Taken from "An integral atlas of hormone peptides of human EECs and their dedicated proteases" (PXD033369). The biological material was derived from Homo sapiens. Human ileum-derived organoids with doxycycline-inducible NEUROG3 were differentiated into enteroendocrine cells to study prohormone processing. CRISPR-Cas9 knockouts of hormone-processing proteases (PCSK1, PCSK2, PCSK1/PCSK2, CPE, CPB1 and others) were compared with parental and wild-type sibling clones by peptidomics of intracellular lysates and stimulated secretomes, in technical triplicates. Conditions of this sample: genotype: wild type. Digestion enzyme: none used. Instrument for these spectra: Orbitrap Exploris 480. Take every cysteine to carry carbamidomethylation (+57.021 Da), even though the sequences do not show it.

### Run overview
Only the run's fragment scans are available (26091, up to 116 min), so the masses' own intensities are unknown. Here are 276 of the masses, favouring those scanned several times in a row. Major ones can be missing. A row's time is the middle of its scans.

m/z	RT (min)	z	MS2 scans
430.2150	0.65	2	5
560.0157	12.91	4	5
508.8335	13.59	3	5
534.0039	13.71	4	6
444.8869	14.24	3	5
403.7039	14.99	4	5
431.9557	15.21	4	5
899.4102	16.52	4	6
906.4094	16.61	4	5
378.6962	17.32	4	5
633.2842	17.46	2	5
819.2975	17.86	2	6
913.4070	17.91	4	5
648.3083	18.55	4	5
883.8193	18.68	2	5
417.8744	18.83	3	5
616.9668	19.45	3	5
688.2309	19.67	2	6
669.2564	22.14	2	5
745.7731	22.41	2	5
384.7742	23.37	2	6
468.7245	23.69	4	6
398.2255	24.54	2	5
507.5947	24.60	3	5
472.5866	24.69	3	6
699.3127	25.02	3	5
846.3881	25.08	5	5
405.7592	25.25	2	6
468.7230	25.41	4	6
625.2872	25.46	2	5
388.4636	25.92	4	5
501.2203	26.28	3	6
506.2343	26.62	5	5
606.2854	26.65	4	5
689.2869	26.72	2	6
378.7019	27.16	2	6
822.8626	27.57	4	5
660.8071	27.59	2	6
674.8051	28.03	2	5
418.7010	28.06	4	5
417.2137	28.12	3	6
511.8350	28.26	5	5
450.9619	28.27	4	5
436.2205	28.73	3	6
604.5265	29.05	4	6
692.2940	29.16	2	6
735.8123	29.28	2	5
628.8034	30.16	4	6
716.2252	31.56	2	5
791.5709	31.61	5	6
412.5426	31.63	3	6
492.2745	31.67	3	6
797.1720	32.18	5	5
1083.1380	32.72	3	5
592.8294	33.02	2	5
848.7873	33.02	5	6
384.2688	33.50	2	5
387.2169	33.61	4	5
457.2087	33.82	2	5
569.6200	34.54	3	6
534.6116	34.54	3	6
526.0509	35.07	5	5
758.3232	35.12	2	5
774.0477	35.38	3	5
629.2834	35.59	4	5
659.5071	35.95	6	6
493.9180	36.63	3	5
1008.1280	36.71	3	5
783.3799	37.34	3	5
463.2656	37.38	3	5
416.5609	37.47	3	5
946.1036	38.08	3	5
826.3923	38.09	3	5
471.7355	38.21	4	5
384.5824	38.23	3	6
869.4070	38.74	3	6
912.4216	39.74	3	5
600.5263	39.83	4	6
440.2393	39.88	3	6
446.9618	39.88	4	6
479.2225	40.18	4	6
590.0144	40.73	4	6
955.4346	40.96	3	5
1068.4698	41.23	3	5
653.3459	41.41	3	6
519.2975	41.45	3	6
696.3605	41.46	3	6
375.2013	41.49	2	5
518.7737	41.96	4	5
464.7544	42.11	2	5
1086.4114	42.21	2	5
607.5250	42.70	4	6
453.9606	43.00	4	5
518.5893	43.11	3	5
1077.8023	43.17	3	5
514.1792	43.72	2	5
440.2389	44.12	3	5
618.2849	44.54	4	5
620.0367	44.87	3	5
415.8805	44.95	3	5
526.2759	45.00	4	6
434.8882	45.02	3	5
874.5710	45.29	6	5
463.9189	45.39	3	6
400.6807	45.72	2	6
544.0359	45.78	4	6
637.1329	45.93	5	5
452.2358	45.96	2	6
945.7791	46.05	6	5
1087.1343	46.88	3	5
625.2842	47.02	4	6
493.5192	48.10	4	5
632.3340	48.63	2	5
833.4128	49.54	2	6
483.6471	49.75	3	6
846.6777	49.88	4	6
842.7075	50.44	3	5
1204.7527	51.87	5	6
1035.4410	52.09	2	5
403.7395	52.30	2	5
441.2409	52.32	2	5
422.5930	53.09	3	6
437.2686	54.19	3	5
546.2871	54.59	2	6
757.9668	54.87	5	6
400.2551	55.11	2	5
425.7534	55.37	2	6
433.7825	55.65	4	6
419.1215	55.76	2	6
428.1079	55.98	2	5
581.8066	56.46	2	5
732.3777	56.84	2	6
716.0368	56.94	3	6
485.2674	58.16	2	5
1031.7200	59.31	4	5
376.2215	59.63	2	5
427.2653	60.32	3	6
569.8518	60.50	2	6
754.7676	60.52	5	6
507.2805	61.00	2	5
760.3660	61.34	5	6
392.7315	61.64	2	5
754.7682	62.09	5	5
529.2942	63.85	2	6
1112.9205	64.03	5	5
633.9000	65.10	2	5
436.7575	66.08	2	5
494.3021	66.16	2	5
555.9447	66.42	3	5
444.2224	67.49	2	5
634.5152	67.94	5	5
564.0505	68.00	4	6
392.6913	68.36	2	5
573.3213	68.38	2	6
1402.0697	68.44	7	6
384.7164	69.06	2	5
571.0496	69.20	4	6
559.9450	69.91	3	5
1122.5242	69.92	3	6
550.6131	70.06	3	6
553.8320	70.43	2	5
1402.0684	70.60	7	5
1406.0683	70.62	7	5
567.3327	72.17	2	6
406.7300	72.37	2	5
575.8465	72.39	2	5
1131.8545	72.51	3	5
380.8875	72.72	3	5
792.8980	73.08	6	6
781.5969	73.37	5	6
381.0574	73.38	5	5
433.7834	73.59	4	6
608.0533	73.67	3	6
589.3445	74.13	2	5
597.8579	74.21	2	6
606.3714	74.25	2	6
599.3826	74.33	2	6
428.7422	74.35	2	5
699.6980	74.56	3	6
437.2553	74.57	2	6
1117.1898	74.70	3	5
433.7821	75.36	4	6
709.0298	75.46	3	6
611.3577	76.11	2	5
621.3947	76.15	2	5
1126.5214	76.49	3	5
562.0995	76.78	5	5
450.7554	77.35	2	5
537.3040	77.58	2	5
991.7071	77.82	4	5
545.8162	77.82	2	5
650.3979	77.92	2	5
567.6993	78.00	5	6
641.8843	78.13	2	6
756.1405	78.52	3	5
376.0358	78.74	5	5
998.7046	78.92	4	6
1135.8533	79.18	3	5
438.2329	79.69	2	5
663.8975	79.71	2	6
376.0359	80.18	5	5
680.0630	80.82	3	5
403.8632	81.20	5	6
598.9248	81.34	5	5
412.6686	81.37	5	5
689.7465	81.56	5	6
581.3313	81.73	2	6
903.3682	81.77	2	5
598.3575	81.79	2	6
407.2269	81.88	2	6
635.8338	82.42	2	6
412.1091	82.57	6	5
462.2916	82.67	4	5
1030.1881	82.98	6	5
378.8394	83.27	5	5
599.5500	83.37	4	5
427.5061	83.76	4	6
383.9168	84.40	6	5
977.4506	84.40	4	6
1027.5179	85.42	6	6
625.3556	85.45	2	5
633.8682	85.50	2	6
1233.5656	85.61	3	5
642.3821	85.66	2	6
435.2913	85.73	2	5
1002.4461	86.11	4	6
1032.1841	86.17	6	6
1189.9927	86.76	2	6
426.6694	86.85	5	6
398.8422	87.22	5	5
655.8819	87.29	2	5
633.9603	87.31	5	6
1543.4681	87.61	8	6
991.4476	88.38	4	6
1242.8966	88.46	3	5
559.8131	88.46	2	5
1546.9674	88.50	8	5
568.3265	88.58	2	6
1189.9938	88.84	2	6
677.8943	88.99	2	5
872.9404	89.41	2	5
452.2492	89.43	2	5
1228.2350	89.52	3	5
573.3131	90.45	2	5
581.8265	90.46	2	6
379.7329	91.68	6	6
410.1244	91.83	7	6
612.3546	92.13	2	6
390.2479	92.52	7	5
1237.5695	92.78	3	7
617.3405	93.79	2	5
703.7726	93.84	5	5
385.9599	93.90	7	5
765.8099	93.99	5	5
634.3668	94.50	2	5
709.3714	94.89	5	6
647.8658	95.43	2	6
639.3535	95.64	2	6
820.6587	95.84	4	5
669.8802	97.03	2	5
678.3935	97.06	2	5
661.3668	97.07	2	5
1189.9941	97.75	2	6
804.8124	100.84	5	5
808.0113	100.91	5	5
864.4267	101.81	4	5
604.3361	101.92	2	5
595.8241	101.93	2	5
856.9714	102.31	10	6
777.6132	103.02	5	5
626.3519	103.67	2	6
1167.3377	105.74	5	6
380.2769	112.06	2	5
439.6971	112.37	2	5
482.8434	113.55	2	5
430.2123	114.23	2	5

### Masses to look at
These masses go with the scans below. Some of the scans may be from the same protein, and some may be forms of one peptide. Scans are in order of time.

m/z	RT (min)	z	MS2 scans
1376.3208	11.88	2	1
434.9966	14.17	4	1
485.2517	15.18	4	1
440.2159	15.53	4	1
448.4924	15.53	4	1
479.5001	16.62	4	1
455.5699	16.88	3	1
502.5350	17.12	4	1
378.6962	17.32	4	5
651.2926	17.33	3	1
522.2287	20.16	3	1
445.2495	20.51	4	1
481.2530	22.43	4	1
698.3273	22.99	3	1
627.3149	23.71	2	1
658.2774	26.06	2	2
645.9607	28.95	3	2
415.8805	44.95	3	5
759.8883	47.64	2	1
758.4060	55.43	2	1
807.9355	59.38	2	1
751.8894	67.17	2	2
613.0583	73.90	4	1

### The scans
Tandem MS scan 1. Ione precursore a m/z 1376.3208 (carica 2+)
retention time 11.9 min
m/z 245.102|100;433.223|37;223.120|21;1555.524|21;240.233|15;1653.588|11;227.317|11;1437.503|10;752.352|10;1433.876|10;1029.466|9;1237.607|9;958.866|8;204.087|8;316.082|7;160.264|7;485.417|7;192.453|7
Putative peptide: unknown

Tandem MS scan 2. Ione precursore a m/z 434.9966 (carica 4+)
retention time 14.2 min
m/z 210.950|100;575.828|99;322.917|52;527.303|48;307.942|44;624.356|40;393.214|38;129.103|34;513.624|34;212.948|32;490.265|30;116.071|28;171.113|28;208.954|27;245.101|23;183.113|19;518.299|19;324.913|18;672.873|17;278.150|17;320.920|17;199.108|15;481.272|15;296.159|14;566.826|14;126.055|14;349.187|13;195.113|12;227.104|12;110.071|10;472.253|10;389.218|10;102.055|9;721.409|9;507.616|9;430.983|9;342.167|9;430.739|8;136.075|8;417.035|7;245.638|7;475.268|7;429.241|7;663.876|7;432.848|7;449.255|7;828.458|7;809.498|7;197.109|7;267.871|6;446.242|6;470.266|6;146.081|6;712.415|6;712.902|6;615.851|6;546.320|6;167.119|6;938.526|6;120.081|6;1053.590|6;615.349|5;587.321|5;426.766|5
Putative peptide: TPPPPPPPKKETKPEP
How sure: firm, 99%
Also possible: -
Source protein: Stress-induced-phosphoprotein 1 (STIP1, P31948)
Ion assignments: 102.055 = imm(E), 116.071 = y(1)+, 167.119 = int. PP-CO, 171.113 = a(2)+, 195.113 = int. PP, 199.108 = b(2)+, 227.104 = y(2)-H2O+, 278.150 = b(3)-H2O+, 296.159 = b(3)+, 342.167 = y(3)+, 389.218 = int. PPPP, 393.214 = b(4)+, 430.739 = precursor-NH3++++, 470.266 = y(4)+, 472.253 = b(5)-H2O+, 481.272 = y(13)+++, 490.265 = b(5)+, 513.624 = y(14)+++, 518.299 = y(9)-H2O++, 527.303 = y(9)++, 566.826 = y(10)-H2O++, 575.828 = y(10)++, 587.321 = b(6)+, 615.349 = y(11)-H2O++, 615.851 = y(11)-NH3++, 624.356 = y(11)++, 663.876 = y(12)-H2O++, 672.873 = y(12)++, 712.902 = y(13)-NH3++, 721.409 = y(13)++, 828.458 = y(7)+, 938.526 = y(8)-H2O+, 1053.590 = y(9)+

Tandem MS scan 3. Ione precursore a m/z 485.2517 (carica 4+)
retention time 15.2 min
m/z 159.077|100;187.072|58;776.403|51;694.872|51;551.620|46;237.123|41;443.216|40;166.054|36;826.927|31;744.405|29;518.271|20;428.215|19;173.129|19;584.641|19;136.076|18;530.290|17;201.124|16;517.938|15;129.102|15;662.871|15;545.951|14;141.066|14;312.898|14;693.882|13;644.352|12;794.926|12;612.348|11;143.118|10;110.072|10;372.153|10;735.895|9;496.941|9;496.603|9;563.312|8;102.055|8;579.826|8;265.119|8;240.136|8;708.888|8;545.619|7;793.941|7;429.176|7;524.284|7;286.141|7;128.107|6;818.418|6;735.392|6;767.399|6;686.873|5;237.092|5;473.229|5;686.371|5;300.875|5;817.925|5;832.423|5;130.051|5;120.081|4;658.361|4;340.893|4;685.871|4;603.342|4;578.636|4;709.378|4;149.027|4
Putative peptide: DAVTYTEHAKRKTVTAM(+15.99)
How sure: firm, 99%
Also possible: -
Source protein: Histone H4 (H4C1, P62805)
Ion assignments: 102.055 = imm(E), 110.072 = imm(H), 136.076 = imm(Y), 159.077 = a(2)+, 166.054 = y(1)+, 173.129 = int. VT-CO, 187.072 = b(2)+, 201.124 = int. VT, 237.092 = y(2)+, 237.123 = int. TY-CO, 265.119 = int. TY, 286.141 = b(3)+, 517.938 = y(13)+++, 518.271 = y(13)+++ 13C, 551.620 = y(14)+++, 579.826 = y(10)++, 584.641 = y(15)+++, 612.348 = y(11)-CH4SO++, 644.352 = y(11)++, 662.871 = y(12)-CH4SO++, 685.871 = y(12)-H2O++, 686.371 = y(12)-H2O++ 13C, 686.873 = y(12)-H2O++ 13C2, 694.872 = y(12)++, 744.405 = y(13)-CH4SO++, 767.399 = y(13)-H2O++, 776.403 = y(13)++, 794.926 = y(14)-CH4SO++, 817.925 = y(14)-H2O++, 818.418 = y(14)-NH3++, 826.927 = y(14)++

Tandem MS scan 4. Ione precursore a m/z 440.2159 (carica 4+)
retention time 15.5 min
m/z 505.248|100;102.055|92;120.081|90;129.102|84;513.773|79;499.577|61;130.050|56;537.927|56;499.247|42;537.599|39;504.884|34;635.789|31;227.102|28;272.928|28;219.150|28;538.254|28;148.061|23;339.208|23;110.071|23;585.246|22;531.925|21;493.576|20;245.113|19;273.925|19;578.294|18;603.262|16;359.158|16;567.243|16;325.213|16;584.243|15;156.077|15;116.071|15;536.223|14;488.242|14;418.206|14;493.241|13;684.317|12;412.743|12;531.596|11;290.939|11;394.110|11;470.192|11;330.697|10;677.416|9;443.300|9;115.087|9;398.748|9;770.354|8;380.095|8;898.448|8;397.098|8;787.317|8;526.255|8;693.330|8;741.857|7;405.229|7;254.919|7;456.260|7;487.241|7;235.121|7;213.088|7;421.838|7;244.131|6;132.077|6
Putative peptide: KKSVPHFSDEDKDPE
How sure: firm, 99%
Also possible: -
Source protein: Neuroendocrine protein 7B2 (SCG5, P05408)
Ion assignments: 102.055 = imm(E), 110.071 = imm(H), 120.081 = imm(F), 129.102 = b(2)++, 130.050 = y(1)-H2O+, 148.061 = y(1)+, 213.088 = int. DP, 227.102 = y(2)-H2O+, 235.121 = int. PH, 244.131 = int. DK, 245.113 = y(2)+, 330.697 = b(6)-NH3++, 339.208 = b(6)++, 359.158 = int. DKD, 412.743 = b(7)++, 443.300 = b(4)+, 456.260 = b(8)++, 505.248 = b(13)+++, 513.773 = b(9)++, 537.599 = b(14)+++, 578.294 = b(10)++, 584.243 = int. PHFSD, 585.246 = y(5)-H2O+, 603.262 = y(5)+, 677.416 = b(6)+

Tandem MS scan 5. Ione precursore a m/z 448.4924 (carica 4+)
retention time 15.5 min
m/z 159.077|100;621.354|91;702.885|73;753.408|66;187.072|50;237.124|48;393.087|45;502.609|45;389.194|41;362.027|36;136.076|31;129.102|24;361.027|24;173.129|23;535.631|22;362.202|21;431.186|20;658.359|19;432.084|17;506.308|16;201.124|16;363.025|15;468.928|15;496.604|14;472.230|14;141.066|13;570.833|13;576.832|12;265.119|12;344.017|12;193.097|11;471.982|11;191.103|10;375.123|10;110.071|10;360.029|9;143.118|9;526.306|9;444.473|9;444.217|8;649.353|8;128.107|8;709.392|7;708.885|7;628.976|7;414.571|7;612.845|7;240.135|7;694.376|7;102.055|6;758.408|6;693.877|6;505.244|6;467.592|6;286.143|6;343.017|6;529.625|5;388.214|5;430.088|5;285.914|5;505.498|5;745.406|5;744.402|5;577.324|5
Relative to scan 3, the neutral mass is about 147.04 Da lighter. Shared peaks include that scan's b(2)+ and b(3)+. Moved by the same mass, divided by the ion's charge: scan 3's y(10)++ to 506.308 (y(9)++ here), y(11)++ to 570.833 (y(10)++ here), y(12)++ to 621.354 (y(11)++ here), y(13)++ to 702.885 (y(12)++ here), y(13)+++ to 468.928 (y(12)+++ here).
Putative peptide: DAVTYTEHAKRKTVTA
How sure: good, 90%
Also possible: -
Source protein: Histone H4 (H4C1, P62805)
Ion assignments: 102.055 = imm(E), 110.071 = imm(H), 136.076 = imm(Y), 159.077 = a(2)+, 173.129 = int. VT-CO, 187.072 = b(2)+, 191.103 = y(2)+, 201.124 = int. VT, 237.124 = int. TY-CO, 265.119 = int. TY, 286.143 = b(3)+, 414.571 = y(11)+++, 468.928 = y(12)+++, 502.609 = y(13)+++, 506.308 = y(9)++, 535.631 = y(14)+++, 570.833 = y(10)++, 612.845 = y(11)-NH3++, 621.354 = y(11)++, 693.877 = y(12)-H2O++, 694.376 = y(12)-NH3++, 702.885 = y(12)++, 744.402 = y(13)-H2O++, 753.408 = y(13)++

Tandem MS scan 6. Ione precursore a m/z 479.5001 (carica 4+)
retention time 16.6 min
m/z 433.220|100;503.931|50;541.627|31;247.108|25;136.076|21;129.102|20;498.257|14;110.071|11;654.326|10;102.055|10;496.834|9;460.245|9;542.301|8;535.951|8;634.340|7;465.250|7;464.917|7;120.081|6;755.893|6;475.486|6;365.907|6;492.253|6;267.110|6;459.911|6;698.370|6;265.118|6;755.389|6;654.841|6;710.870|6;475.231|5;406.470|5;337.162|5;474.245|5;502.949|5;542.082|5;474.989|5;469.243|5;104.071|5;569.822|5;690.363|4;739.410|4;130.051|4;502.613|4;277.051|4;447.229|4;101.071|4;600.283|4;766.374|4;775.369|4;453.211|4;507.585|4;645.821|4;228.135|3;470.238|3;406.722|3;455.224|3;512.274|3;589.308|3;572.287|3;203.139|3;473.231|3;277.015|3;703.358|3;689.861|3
Putative peptide: EYLNQEKAEKGREHIA
How sure: firm, 99%
Also possible: -
Source protein: Secretogranin-2 (SCG2, P13521)
Ion assignments: 101.071 = imm(Q), 102.055 = a(1)+, 110.071 = imm(H), 136.076 = imm(Y), 203.139 = y(2)+, 265.118 = a(2)+, 406.470 = y(14)++++, 406.722 = y(14)++++ 13C, 469.243 = y(4)+, 474.989 = precursor-H2O++++, 503.931 = y(13)+++, 541.627 = y(14)+++, 569.822 = y(10)++, 634.340 = y(11)++, 645.821 = b(11)++, 689.861 = y(12)-NH3++, 690.363 = y(12)-NH3++ 13C, 698.370 = y(12)++, 755.389 = y(13)++, 755.893 = y(13)++ 13C

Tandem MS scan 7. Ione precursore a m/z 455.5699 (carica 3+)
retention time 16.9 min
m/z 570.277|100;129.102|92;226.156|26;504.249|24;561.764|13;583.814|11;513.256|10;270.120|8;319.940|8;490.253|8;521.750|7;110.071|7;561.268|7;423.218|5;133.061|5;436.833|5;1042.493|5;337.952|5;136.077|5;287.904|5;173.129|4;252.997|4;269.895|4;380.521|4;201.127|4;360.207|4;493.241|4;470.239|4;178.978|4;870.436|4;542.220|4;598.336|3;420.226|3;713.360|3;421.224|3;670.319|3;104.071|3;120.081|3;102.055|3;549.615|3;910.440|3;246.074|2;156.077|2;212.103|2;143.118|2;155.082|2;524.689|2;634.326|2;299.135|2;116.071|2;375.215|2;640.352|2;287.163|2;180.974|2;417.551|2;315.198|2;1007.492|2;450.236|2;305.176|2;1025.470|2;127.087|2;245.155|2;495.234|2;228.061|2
Putative peptide: PKPGGSQDKSLHN
How sure: firm, 99%
Also possible: -
Source protein: Secretogranin-3 (SCG3, Q8WXD2)
Ion assignments: 110.071 = imm(H), 127.087 = int. PG-CO, 133.061 = y(1)+, 155.082 = int. PG, 212.103 = int. PGG, 226.156 = b(2)+, 270.120 = y(2)+, 299.135 = int. PGGS, 380.521 = y(11)+++, 420.226 = b(5)-NH3+, 423.218 = y(12)+++, 470.239 = y(4)+, 493.241 = y(9)++, 521.750 = y(10)++, 542.220 = int. PGGSQD, 561.268 = y(11)-H2O++, 561.764 = y(11)-NH3++, 570.277 = y(11)++, 598.336 = y(5)+, 634.326 = y(12)++, 713.360 = y(6)+, 910.440 = y(8)-H2O+, 1025.470 = y(10)-NH3+, 1042.493 = y(10)+

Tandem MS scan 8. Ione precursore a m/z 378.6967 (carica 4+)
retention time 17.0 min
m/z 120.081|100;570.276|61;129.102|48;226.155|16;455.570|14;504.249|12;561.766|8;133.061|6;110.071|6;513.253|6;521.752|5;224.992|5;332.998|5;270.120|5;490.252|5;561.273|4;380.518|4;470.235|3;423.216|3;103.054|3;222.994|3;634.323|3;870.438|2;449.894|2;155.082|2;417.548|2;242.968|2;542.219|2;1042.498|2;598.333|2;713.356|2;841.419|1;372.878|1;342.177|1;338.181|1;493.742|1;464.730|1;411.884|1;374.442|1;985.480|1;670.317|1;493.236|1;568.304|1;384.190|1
Compared with scan 7, this peptide measures about 147.07 Da heavier. Recurring here: that scan's y(6)+, y(9)++, y(10)+, y(10)++, y(11)++, y(11)+++, y(12)++ and y(12)+++.
Putative peptide: FPKPGGSQDKSLHN
How sure: firm, 99%
Also possible: -
Source protein: Secretogranin-3 (SCG3, Q8WXD2)
Ion assignments: 110.071 = imm(H), 120.081 = imm(F), 133.061 = y(1)+, 155.082 = int. PG, 226.155 = int. PK, 270.120 = y(2)+, 338.181 = int. SLH, 374.442 = precursor-NH3++++, 380.518 = y(11)+++, 423.216 = y(12)+++, 455.570 = y(13)+++, 464.730 = y(8)++, 470.235 = y(4)+, 493.236 = y(9)++, 493.742 = y(9)++ 13C, 513.253 = b(10)-NH3++, 521.752 = y(10)++, 542.219 = int. PGGSQD, 561.273 = y(11)-H2O++, 561.766 = y(11)-NH3++, 570.276 = y(11)++, 598.333 = y(5)+, 634.323 = y(12)++, 713.356 = y(6)+, 841.419 = y(7)+, 985.480 = y(9)+, 1042.498 = y(10)+

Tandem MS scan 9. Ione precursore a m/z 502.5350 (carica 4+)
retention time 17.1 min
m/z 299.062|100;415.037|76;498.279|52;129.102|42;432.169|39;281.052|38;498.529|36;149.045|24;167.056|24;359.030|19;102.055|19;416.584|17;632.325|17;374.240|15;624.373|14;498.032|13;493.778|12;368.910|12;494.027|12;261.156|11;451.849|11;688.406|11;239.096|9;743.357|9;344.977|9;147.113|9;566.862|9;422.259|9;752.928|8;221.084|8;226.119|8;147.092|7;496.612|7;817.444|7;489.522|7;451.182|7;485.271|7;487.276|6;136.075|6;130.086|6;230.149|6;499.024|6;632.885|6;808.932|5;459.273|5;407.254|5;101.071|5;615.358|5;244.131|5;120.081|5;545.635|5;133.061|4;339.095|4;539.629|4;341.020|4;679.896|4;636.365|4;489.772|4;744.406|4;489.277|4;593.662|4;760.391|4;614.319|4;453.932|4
Putative peptide: TKKIKEKYIDQEELNK
How sure: firm, 99%
Also possible: -
Source protein: Heat shock protein HSP 90-beta (HSP90AB1, P08238) (or a close relative)
Ion assignments: 101.071 = imm(Q), 102.055 = imm(E), 129.102 = y(1)-H2O+, 130.086 = y(1)-NH3+, 136.075 = imm(Y), 147.113 = y(1)+, 230.149 = b(2)+, 244.131 = y(2)-NH3+, 261.156 = y(2)+, 374.240 = y(3)+, 416.584 = b(10)+++, 459.273 = b(11)+++, 485.271 = y(4)-H2O+, 498.032 = precursor-H2O++++, 498.279 = precursor-NH3++++, 498.529 = precursor-NH3++++ 13C, 566.862 = b(9)++, 614.319 = y(5)-H2O+, 615.358 = b(10)-H2O++, 624.373 = b(10)++, 632.325 = y(5)+, 679.896 = b(11)-NH3++, 688.406 = b(11)++, 743.357 = y(6)-NH3+, 744.406 = b(12)-NH3++, 752.928 = b(12)++, 760.391 = y(6)+, 808.932 = b(13)-NH3++, 817.444 = b(13)++

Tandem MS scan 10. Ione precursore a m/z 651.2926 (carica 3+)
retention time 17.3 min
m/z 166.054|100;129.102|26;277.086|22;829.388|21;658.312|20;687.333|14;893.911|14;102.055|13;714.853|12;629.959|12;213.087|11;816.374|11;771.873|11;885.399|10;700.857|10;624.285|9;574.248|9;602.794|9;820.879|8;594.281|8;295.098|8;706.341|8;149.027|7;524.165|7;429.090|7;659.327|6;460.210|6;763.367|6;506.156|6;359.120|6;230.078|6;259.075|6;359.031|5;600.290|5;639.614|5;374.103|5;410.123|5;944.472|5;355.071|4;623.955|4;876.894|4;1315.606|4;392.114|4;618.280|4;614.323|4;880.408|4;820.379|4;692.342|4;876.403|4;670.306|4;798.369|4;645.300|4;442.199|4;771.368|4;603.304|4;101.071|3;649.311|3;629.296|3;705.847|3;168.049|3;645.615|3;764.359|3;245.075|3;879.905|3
Putative peptide: DSKENIEKNEQINDEM(+15.99)
How sure: firm, 99%
Also possible: -
Source protein: Secretogranin-2 (SCG2, P13521)
Ion assignments: 101.071 = imm(Q), 102.055 = imm(E), 166.054 = y(1)+, 230.078 = int. ND, 245.075 = int. DE, 277.086 = y(2)-H2O+, 295.098 = y(2)+, 359.120 = int. NDE, 392.114 = y(3)-H2O+, 410.123 = y(3)+, 506.156 = y(4)-H2O+, 524.165 = y(4)+, 574.248 = b(5)+, 594.281 = b(10)++, 629.959 = precursor-CH4SO+++, 645.615 = precursor-NH3+++, 649.311 = b(11)-H2O++, 658.312 = b(11)++, 670.306 = b(6)-NH3+, 687.333 = b(6)+, 705.847 = b(12)-H2O++, 706.341 = b(12)-NH3++, 714.853 = b(12)++, 763.367 = b(13)-NH3++, 771.873 = b(13)++, 798.369 = b(7)-H2O+, 816.374 = b(7)+, 820.379 = b(14)-H2O++, 820.879 = b(14)-NH3++, 829.388 = b(14)++, 885.399 = b(15)-NH3++, 893.911 = b(15)++, 944.472 = b(8)+, 1315.606 = b(11)+

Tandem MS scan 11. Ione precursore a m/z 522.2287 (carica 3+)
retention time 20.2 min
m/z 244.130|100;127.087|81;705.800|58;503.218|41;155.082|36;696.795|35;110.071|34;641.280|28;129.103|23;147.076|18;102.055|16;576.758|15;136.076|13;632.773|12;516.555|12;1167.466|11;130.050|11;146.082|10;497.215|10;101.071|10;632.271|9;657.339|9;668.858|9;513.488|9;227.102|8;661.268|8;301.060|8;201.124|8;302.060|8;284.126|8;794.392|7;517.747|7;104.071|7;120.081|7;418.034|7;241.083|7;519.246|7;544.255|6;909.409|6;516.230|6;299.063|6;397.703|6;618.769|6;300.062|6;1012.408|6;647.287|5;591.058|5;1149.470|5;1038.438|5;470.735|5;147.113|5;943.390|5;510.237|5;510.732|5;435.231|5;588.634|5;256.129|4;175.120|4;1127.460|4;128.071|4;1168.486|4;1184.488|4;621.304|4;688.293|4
Putative peptide: GPEEDQDHIYHPQ
How sure: firm, 99%
Also possible: -
Source protein: Proline-rich acidic protein 1 (PRAP1, Q96NZ9)
Ion assignments: 101.071 = imm(Q), 102.055 = imm(E), 110.071 = imm(H), 127.087 = a(2)+, 130.050 = y(1)-NH3+, 136.076 = imm(Y), 147.076 = y(1)+, 155.082 = b(2)+, 227.102 = y(2)-NH3+, 244.130 = y(2)+, 256.129 = a(3)+, 284.126 = b(3)+, 397.703 = y(6)++, 503.218 = y(12)+++, 510.237 = y(8)-H2O++, 510.732 = y(8)-NH3++, 516.230 = precursor-H2O+++, 516.555 = precursor-NH3+++, 519.246 = y(8)++, 544.255 = y(4)+, 576.758 = y(9)++, 632.271 = y(10)-H2O++, 632.773 = y(10)-NH3++, 641.280 = y(10)++, 657.339 = y(5)+, 661.268 = b(11)++, 696.795 = y(11)-H2O++, 705.800 = y(11)++, 794.392 = y(6)+, 909.409 = y(7)+, 1167.466 = b(10)-NH3+, 1184.488 = b(10)+

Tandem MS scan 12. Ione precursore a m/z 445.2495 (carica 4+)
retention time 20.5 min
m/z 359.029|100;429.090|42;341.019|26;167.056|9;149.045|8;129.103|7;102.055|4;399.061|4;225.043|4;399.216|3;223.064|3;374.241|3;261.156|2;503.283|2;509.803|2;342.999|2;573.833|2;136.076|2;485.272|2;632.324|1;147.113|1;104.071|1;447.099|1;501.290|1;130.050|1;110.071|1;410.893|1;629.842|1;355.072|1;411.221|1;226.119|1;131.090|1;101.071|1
Relative to scan 9, the neutral mass is about 229.14 Da lighter. Shared peaks include scan 9's y(1)+, y(2)+, y(3)+ and y(5)+. Moved by the same mass, divided by the ion's charge: that scan's b(10)++ to 509.803 (b(8)++ here), b(11)++ to 573.833 (b(9)++ here).
Putative peptide: KIKEKYIDQEELNK
How sure: good, 90%
Also possible: -
Source protein: Heat shock protein HSP 90-beta (HSP90AB1, P08238) (or a close relative)
Ion assignments: 101.071 = imm(Q), 102.055 = imm(E), 129.103 = y(1)-H2O+, 136.076 = imm(Y), 147.113 = y(1)+, 261.156 = y(2)+, 374.241 = y(3)+, 485.272 = y(4)-H2O+, 501.290 = b(8)-NH3++, 503.283 = y(4)+, 509.803 = b(8)++, 573.833 = b(9)++, 629.842 = b(10)-NH3++, 632.324 = y(5)+

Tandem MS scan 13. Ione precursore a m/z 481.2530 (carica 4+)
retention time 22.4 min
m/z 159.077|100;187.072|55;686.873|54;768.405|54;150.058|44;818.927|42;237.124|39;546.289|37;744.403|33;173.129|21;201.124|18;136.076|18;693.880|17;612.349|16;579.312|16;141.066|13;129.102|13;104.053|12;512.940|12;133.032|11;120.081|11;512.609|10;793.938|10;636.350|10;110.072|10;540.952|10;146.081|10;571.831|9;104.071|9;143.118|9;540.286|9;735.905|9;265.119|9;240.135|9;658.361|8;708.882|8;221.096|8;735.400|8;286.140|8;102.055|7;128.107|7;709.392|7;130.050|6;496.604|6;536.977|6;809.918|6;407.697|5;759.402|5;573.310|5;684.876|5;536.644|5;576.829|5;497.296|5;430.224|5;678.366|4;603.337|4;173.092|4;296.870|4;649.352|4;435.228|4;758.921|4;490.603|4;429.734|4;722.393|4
Compared with scan 3, this peptide measures about 15.99 Da lighter. Recurring here: scan 3's b(2)+ and b(3)+. Moved by the same mass, divided by the ion's charge: that scan's y(1)+ to 150.058, y(2)+ to 221.096, y(10)++ to 571.831, y(11)++ to 636.350, y(12)++ to 686.873.
Putative peptide: DAVTYTEHAKRKTVTAM
How sure: firm, 99%
Also possible: -
Source protein: Histone H4 (H4C1, P62805)
Ion assignments: 102.055 = imm(E), 104.053 = imm(M), 110.072 = imm(H), 136.076 = imm(Y), 150.058 = y(1)+, 159.077 = a(2)+, 173.092 = int. TA, 173.129 = int. VT-CO, 187.072 = b(2)+, 201.124 = int. VT, 221.096 = y(2)+, 237.124 = int. TY-CO, 265.119 = int. TY, 286.140 = b(3)+, 435.228 = int. AVTY, 512.609 = y(13)+++, 512.940 = y(13)+++ 13C, 546.289 = y(14)+++, 571.831 = y(10)++, 579.312 = y(15)+++, 636.350 = y(11)++, 678.366 = y(12)-NH3++, 686.873 = y(12)++, 759.402 = y(13)-H2O++, 768.405 = y(13)++, 809.918 = y(14)-H2O++, 818.927 = y(14)++

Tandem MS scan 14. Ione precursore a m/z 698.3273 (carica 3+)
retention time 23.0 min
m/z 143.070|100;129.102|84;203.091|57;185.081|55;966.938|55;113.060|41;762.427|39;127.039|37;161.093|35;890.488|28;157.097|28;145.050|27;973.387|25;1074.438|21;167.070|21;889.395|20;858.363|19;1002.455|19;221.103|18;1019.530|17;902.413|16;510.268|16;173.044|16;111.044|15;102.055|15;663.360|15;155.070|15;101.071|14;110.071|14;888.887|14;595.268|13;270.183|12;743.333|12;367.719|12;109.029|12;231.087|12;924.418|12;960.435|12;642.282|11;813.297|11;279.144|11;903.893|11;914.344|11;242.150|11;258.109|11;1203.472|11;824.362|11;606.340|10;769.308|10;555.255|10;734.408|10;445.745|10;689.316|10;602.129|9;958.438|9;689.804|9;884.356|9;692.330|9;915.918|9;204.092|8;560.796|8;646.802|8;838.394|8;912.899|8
Putative peptide: GVLQGHAVQETDDTSHQEAA
How sure: firm, 99%
Also possible: -
Source protein: Alpha-1-antiproteinase (SERPINA1, P34955, Bos taurus), a common contaminant
Ion assignments: 101.071 = imm(Q), 102.055 = imm(E), 110.071 = imm(H), 129.102 = a(2)+, 157.097 = b(2)+, 161.093 = y(2)+, 242.150 = int. LQ, 258.109 = int. QE, 270.183 = b(3)+, 445.745 = b(9)++, 510.268 = b(10)++, 555.255 = y(5)+, 560.796 = b(11)++, 642.282 = y(6)+, 663.360 = b(7)+, 692.330 = precursor-H2O+++, 743.333 = y(7)+, 762.427 = b(8)+, 838.394 = b(16)++, 858.363 = y(8)+, 890.488 = b(9)+, 902.413 = b(17)++, 903.893 = y(17)-NH3++, 958.438 = b(18)-NH3++, 960.435 = y(18)-NH3++, 966.938 = b(18)++, 973.387 = y(9)+, 1002.455 = b(19)++, 1019.530 = b(10)+, 1074.438 = y(10)+, 1203.472 = y(11)+

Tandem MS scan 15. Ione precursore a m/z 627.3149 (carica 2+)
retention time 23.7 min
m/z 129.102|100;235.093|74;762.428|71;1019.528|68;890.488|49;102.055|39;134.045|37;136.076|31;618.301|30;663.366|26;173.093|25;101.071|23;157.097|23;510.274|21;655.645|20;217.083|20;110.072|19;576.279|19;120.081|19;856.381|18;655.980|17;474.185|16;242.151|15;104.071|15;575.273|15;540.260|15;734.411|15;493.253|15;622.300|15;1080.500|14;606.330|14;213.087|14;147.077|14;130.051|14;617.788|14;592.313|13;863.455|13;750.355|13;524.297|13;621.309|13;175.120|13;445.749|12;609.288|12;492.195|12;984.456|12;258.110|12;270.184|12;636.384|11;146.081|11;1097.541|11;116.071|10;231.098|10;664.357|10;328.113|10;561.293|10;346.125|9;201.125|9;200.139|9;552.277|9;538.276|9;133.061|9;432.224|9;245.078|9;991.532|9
Compared with scan 14, this peptide measures about 839.34 Da lighter. The peaks in common include that scan's b(2)+, b(3)+, b(7)+, b(8)+, b(9)+, b(9)++, b(10)+ and b(10)++. Moved by the same mass: scan 14's y(9)+ to 134.045 (y(1)+ here), y(10)+ to 235.093 (y(2)+ here).
Putative peptide: GVLQGHAVQETD
How sure: firm, 99%
Also possible: -
Source protein: Alpha-1-antiproteinase (SERPINA1, P34955, Bos taurus), a common contaminant
Ion assignments: 101.071 = imm(Q), 102.055 = imm(E), 110.072 = imm(H), 129.102 = a(2)+, 134.045 = y(1)+, 157.097 = b(2)+, 213.087 = int. ET-H2O, 217.083 = y(2)-H2O+, 231.098 = int. ET, 235.093 = y(2)+, 242.151 = int. LQ, 258.110 = int. QE, 270.184 = b(3)+, 346.125 = y(3)-H2O+, 445.749 = b(9)++, 474.185 = y(4)-H2O+, 492.195 = y(4)+, 510.274 = b(10)++, 540.260 = y(10)-H2O++, 552.277 = b(11)-NH3++, 592.313 = b(6)+, 618.301 = precursor-H2O++, 663.366 = b(7)+, 762.428 = b(8)+, 856.381 = y(8)+, 890.488 = b(9)+, 984.456 = y(9)+, 991.532 = a(10)+, 1019.528 = b(10)+, 1080.500 = y(10)-NH3+, 1097.541 = y(10)+

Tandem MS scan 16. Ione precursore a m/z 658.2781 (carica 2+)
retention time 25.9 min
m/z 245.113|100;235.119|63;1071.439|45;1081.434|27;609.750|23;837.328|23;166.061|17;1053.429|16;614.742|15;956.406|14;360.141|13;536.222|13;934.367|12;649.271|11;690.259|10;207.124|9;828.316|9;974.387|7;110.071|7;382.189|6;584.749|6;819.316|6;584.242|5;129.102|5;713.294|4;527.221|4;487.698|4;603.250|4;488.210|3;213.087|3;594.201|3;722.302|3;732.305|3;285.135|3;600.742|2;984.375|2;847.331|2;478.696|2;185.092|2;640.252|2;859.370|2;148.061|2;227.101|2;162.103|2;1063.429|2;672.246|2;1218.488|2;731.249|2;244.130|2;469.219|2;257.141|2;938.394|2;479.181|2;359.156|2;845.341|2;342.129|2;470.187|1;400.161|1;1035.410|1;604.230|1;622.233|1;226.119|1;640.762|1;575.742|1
Relative to scan 4, the neutral mass is about 442.29 Da lighter. The peaks in common include scan 4's y(1)+ and y(2)+. Shifted by that mass: scan 4's b(6)+ to 235.119 (b(2)+ here).
Putative peptide: PHFSDEDKDPE
How sure: firm, 99%
Also possible: -
Source protein: Neuroendocrine protein 7B2 (SCG5, P05408)
Ion assignments: 110.071 = imm(H), 148.061 = y(1)+, 185.092 = int. DP-CO, 207.124 = a(2)+, 213.087 = int. DP, 227.101 = y(2)-H2O+, 235.119 = b(2)+, 244.130 = int. DK, 245.113 = y(2)+, 257.141 = int. HF-CO, 285.135 = int. HF, 342.129 = y(3)-H2O+, 359.156 = int. DKD, 360.141 = y(3)+, 382.189 = b(3)+, 469.219 = b(4)+, 479.181 = int. FSDE, 527.221 = b(9)-H2O++, 536.222 = b(9)++, 575.742 = b(10)-H2O++, 584.242 = b(5)+, 584.749 = b(10)++, 600.742 = y(10)-H2O++, 609.750 = y(10)++, 649.271 = precursor-H2O++, 713.294 = b(6)+, 732.305 = y(6)+, 828.316 = b(7)+, 847.331 = y(7)+, 934.367 = y(8)+, 938.394 = b(8)-H2O+, 956.406 = b(8)+, 1053.429 = b(9)-H2O+, 1063.429 = y(9)-H2O+, 1071.439 = b(9)+, 1081.434 = y(9)+, 1218.488 = y(10)+

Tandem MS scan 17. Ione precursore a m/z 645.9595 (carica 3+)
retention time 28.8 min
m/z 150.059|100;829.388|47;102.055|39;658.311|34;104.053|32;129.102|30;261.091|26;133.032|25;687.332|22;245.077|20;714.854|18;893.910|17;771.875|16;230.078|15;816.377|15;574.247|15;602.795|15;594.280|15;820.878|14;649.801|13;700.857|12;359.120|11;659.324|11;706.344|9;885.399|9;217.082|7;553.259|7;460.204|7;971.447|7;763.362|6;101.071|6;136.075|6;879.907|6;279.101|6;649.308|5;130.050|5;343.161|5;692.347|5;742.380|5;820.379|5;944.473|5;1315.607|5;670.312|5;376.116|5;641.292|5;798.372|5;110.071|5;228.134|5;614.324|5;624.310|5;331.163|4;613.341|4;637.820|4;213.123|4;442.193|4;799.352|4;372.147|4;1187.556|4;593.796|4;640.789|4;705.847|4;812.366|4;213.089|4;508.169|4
Relative to scan 10, the neutral mass is about 16.00 Da lighter. Shared peaks include scan 10's b(8)+, b(10)++, b(11)+, b(11)++, b(12)++, b(13)++, b(14)++ and b(15)++. Moved by the same mass: that scan's y(1)+ to 150.059, y(2)+ to 279.101, y(4)+ to 508.169.
Putative peptide: DSKENIEKNEQINDEM
How sure: firm, 99%
Also possible: -
Source protein: Secretogranin-2 (SCG2, P13521)
Ion assignments: 101.071 = imm(Q), 102.055 = imm(E), 104.053 = imm(M), 150.059 = y(1)+, 217.082 = int. DE-CO, 228.134 = int. NI, 230.078 = int. ND, 245.077 = int. DE, 261.091 = y(2)-H2O+, 279.101 = y(2)+, 331.163 = b(3)+, 343.161 = int. IND, 359.120 = int. NDE, 376.116 = y(3)-H2O+, 442.193 = b(4)-H2O+, 460.204 = b(4)+, 508.169 = y(4)+, 574.247 = b(5)+, 594.280 = b(10)++, 649.308 = b(11)-H2O++, 649.801 = b(11)-NH3++, 658.311 = b(11)++, 670.312 = b(6)-NH3+, 687.332 = b(6)+, 705.847 = b(12)-H2O++, 706.344 = b(12)-NH3++, 714.854 = b(12)++, 763.362 = b(13)-NH3++, 771.875 = b(13)++, 798.372 = b(7)-H2O+, 799.352 = b(7)-NH3+, 816.377 = b(7)+, 820.379 = b(14)-H2O++, 820.878 = b(14)-NH3++, 829.388 = b(14)++, 885.399 = b(15)-NH3++, 893.910 = b(15)++, 944.473 = b(8)+, 1187.556 = b(10)+, 1315.607 = b(11)+

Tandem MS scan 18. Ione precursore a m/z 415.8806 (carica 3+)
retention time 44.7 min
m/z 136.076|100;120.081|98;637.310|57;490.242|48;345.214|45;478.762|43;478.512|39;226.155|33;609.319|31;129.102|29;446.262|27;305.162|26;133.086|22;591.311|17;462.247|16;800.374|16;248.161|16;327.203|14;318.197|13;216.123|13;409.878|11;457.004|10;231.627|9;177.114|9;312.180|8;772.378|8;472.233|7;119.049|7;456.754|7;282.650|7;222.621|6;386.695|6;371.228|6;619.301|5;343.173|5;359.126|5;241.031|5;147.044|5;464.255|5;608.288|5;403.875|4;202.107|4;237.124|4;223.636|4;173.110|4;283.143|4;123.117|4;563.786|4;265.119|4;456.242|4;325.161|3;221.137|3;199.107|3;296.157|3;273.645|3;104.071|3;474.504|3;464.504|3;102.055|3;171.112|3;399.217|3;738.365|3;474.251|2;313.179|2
Putative peptide: ERGFFYTPKT
How sure: firm, 99%
Also possible: -
Source protein: Insulin, isoform 2 (INS-IGF2, F8WCM5) (or a close relative)
Ion assignments: 102.055 = a(1)+, 120.081 = imm(F), 136.076 = imm(Y), 171.112 = int. TP-CO, 173.110 = y(3)++, 199.107 = int. TP, 223.636 = y(4)++, 226.155 = int. PK, 237.124 = int. YT-CO, 248.161 = y(2)+, 265.119 = int. YT, 296.157 = y(5)-H2O++, 325.161 = b(3)-H2O+, 327.203 = y(3)-H2O+, 343.173 = b(3)+, 345.214 = y(3)+, 409.878 = precursor-H2O+++, 446.262 = y(4)+, 462.247 = a(4)+, 472.233 = b(4)-H2O+, 490.242 = b(4)+, 563.786 = b(9)++, 591.311 = y(5)-H2O+, 609.319 = y(5)+, 619.301 = b(5)-H2O+, 637.310 = b(5)+, 772.378 = a(6)+, 800.374 = b(6)+

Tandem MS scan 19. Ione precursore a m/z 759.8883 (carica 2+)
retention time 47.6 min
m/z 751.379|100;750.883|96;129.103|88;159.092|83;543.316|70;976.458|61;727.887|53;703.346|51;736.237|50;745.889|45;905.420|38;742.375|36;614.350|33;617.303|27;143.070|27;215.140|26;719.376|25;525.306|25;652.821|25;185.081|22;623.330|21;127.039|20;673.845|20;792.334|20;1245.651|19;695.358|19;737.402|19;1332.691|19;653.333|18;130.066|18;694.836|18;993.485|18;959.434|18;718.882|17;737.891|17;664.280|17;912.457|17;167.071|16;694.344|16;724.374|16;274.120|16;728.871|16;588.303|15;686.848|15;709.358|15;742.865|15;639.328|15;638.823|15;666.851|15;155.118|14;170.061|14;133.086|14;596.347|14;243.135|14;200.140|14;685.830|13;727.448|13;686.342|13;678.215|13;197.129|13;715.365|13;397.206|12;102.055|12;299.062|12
Putative peptide: CKIM(+15.99)DQAITVGAPV
How sure: good, 85%
Also possible: -
Source protein: Propionyl-CoA carboxylase beta chain, mitochondrial (PCCB, P05166)
Ion assignments: 197.129 = y(2)-H2O+, 215.140 = y(2)+, 525.306 = y(6)-H2O+, 543.316 = y(6)+, 617.303 = b(11)++, 652.821 = b(12)++, 664.280 = b(5)+, 727.887 = precursor-CH4SO++, 750.883 = precursor-H2O++, 751.379 = precursor-NH3++, 792.334 = b(6)+, 912.457 = b(8)-CH4SO+, 959.434 = b(8)-NH3+, 976.458 = b(8)+

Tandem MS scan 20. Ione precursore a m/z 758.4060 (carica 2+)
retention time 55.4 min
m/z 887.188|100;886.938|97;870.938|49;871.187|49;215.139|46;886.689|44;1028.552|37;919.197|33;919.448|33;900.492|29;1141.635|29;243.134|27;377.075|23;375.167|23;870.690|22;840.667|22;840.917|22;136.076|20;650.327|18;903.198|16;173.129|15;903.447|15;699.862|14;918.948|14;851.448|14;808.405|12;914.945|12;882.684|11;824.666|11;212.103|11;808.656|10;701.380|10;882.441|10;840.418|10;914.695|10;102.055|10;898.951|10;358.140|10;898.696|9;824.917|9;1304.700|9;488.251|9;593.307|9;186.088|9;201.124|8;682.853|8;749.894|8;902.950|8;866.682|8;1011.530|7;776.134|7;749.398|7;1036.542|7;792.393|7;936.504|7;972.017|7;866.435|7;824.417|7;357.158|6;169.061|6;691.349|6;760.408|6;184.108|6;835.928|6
Putative peptide: NPYLQGQRLDNVV
How sure: firm, 99%
Also possible: -
Source protein: Neuroendocrine protein 7B2 (SCG5, P05408)
Ion assignments: 136.076 = imm(Y), 184.108 = a(2)+, 212.103 = b(2)+, 357.158 = b(3)-H2O+, 358.140 = b(3)-NH3+, 375.167 = b(3)+, 488.251 = b(4)+, 593.307 = b(10)++, 650.327 = b(11)++, 691.349 = b(12)-NH3++, 699.862 = b(12)++, 701.380 = y(12)++, 749.398 = precursor-H2O++, 749.894 = precursor-NH3++, 900.492 = y(8)+, 1011.530 = y(9)-NH3+, 1028.552 = y(9)+, 1141.635 = y(10)+, 1304.700 = y(11)+

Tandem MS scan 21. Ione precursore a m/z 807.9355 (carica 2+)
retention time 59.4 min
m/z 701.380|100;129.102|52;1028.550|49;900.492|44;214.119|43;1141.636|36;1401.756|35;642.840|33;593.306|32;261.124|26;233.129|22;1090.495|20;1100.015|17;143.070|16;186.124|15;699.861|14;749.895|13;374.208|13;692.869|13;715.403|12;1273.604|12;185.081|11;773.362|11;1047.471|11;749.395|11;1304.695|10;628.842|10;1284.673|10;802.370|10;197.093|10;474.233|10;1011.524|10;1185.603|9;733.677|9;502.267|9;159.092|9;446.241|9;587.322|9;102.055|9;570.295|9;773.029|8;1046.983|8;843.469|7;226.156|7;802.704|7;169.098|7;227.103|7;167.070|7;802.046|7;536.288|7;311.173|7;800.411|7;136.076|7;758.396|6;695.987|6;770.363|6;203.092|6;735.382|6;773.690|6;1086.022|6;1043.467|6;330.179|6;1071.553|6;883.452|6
Against scan 20, the neutral mass is about 99.06 Da heavier. Recurring here: scan 20's y(8)+, y(9)+, y(10)+, y(11)+ and y(12)++. Shifted by that mass, divided by the ion's charge: that scan's b(3)+ to 474.233 (b(4)+ here), b(4)+ to 587.322 (b(5)+ here), b(10)++ to 642.840 (b(11)++ here), b(11)++ to 699.861 (b(12)++ here), b(12)++ to 749.395 (b(13)++ here).
Putative peptide: VNPYLQGQRLDNVV
How sure: firm, 99%
Also possible: -
Source protein: Neuroendocrine protein 7B2 (SCG5, P05408)
Ion assignments: 136.076 = imm(Y), 186.124 = a(2)+, 197.093 = b(2)-NH3+, 214.119 = b(2)+, 233.129 = int. PY-CO, 261.124 = int. PY, 311.173 = b(3)+, 374.208 = int. PYL, 446.241 = a(4)+, 474.233 = b(4)+, 502.267 = int. PYLQ, 570.295 = b(5)-NH3+, 587.322 = b(5)+, 642.840 = b(11)++, 692.869 = y(12)-NH3++, 699.861 = b(12)++, 701.380 = y(12)++, 749.395 = b(13)++, 749.895 = b(13)++ 13C, 758.396 = y(13)++, 843.469 = y(7)+, 900.492 = y(8)+, 1011.524 = y(9)-NH3+, 1028.550 = y(9)+, 1141.636 = y(10)+, 1284.673 = b(11)+, 1304.695 = y(11)+, 1401.756 = y(12)+

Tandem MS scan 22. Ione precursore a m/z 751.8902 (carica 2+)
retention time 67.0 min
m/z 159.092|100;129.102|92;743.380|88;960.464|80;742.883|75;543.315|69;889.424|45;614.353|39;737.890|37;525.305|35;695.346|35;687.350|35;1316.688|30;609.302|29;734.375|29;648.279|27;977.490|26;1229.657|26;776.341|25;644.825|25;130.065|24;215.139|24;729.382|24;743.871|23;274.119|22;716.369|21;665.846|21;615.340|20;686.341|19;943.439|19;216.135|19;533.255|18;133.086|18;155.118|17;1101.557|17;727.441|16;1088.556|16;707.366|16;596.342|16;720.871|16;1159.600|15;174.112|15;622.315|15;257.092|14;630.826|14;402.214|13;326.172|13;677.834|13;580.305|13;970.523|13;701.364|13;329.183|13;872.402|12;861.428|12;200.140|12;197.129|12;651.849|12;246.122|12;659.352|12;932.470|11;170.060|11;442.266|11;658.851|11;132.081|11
Relative to scan 19, this peptide measures about 16.00 Da lighter. Recurring here: scan 19's y(2)+ and y(6)+. Moved by the same mass, divided by the ion's charge: scan 19's b(5)+ to 648.279, b(6)+ to 776.341, b(8)+ to 960.464, b(11)++ to 609.302, b(12)++ to 644.825.
Putative peptide: CKIMDQAITVGAPV
How sure: fair, 75%
Also possible: CKIMDQIATVGAPV [speculative, 20%]
These differ by one swap of neighbours.
Source protein: Propionyl-CoA carboxylase beta chain, mitochondrial (PCCB, P05166), if the peptide is right
Ion assignments under the best match: 197.129 = y(2)-H2O+, 215.139 = y(2)+, 329.183 = int. TVGA, 402.214 = b(3)+, 442.266 = y(5)+, 525.305 = y(6)-H2O+, 533.255 = b(4)+, 543.315 = y(6)+, 609.302 = b(11)++, 644.825 = b(12)++, 648.279 = b(5)+, 727.441 = y(8)+, 742.883 = precursor-H2O++, 743.380 = precursor-NH3++, 776.341 = b(6)+, 932.470 = a(8)+, 943.439 = b(8)-NH3+, 960.464 = b(8)+, 970.523 = y(10)+, 1101.557 = y(11)+

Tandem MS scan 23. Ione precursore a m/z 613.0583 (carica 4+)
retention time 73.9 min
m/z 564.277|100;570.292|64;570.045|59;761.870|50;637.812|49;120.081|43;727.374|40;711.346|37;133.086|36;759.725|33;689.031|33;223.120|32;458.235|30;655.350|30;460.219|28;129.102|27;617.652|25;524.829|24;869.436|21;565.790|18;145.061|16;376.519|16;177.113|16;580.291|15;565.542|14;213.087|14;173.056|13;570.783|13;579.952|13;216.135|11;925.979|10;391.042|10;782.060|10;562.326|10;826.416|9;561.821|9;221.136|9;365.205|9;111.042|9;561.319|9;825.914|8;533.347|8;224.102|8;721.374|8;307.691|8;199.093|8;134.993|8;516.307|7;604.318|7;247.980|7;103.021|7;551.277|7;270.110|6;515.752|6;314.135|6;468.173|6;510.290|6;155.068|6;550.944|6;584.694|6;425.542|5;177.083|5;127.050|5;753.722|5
Putative peptide: DGPDTLLSKTFFPDGEDRPVRS
How sure: firm, 99%
Also possible: -
Source protein: Peptide YY (PYY, P10082)
Ion assignments: 120.081 = imm(F), 145.061 = a(2)+, 173.056 = b(2)+, 213.087 = int. PD, 216.135 = int. SK, 270.110 = b(3)+, 307.691 = y(5)++, 314.135 = int. PDT, 365.205 = y(6)++, 376.519 = y(10)+++, 425.542 = y(11)+++, 458.235 = y(8)++, 468.173 = b(5)-H2O+, 515.752 = y(9)++, 550.944 = y(14)+++, 551.277 = y(14)+++ 13C, 564.277 = y(10)++, 570.045 = y(20)++++, 570.292 = y(20)++++ 13C, 579.952 = y(15)+++, 580.291 = y(15)+++ 13C, 617.652 = y(16)+++, 637.812 = y(11)++, 655.350 = y(17)+++, 689.031 = y(18)+++, 711.346 = y(12)++, 727.374 = y(19)+++, 759.725 = y(20)+++, 761.870 = y(13)++, 782.060 = b(21)+++, 825.914 = y(14)++, 826.416 = y(14)++ 13C, 869.436 = y(15)++, 925.979 = y(16)++

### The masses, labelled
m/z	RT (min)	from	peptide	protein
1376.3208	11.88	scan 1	unknown	-
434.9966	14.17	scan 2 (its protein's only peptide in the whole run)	TPPPPPPPKKETKPEP	STIP1 (rests on one peptide)
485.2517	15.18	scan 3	DAVTYTEHAKRKTVTAM(+15.99)	H4C1
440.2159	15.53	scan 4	KKSVPHFSDEDKDPE	SCG5
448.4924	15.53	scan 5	DAVTYTEHAKRKTVTA	H4C1
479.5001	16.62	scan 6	EYLNQEKAEKGREHIA	SCG2
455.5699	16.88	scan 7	PKPGGSQDKSLHN	SCG3
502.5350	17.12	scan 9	TKKIKEKYIDQEELNK	HSP90AB1 (or a close relative)
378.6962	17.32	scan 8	FPKPGGSQDKSLHN	SCG3
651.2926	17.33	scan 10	DSKENIEKNEQINDEM(+15.99)	SCG2
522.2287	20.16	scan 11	GPEEDQDHIYHPQ	PRAP1
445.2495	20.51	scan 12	KIKEKYIDQEELNK	HSP90AB1 (or a close relative)
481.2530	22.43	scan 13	DAVTYTEHAKRKTVTAM	H4C1
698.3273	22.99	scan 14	GVLQGHAVQETDDTSHQEAA	SERPINA1 of Bos taurus, a contaminant
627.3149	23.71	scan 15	GVLQGHAVQETD	SERPINA1 of Bos taurus, a contaminant
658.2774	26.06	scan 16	PHFSDEDKDPE	SCG5
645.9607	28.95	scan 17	DSKENIEKNEQINDEM	SCG2
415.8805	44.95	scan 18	ERGFFYTPKT	INS-IGF2 (or a close relative)
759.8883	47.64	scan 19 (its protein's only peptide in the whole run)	CKIM(+15.99)DQAITVGAPV	PCCB (rests on one peptide)
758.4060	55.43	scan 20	NPYLQGQRLDNVV	SCG5
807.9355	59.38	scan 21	VNPYLQGQRLDNVV	SCG5
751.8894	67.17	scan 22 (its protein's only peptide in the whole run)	CKIMDQAITVGAPV (uncertain)	PCCB, if the peptide is right (rests on one peptide)
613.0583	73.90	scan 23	DGPDTLLSKTFFPDGEDRPVRS	PYY

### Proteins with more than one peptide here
- Scans 3, 5 and 13: 2 peptides of Histone H4 (H4C1, P62805). These scans cover residues 69-85 of its 103 residues.
- Scans 4, 16, 20 and 21: 4 peptides of Neuroendocrine protein 7B2 (SCG5, P05408). These scans cover residues 183-196 and 198-212 of its 212 residues.
- Scans 6, 10 and 17: 2 peptides of Secretogranin-2 (SCG2, P13521). These scans cover residues 267-282 and 595-610 of its 617 residues.
- Scans 7 and 8: 2 peptides of Secretogranin-3 (SCG3, Q8WXD2). These scans cover residues 20-33 of its 468 residues.
- Scans 9 and 12: 2 peptides of Heat shock protein HSP 90-beta (HSP90AB1, P08238). These scans cover residues 269-284 of its 724 residues. Each could also come from a close relative.
- Scans 14 and 15: 2 peptides of Alpha-1-antiproteinase (SERPINA1, P34955, Bos taurus), a common contaminant. These scans cover residues 25-44 of its 416 residues.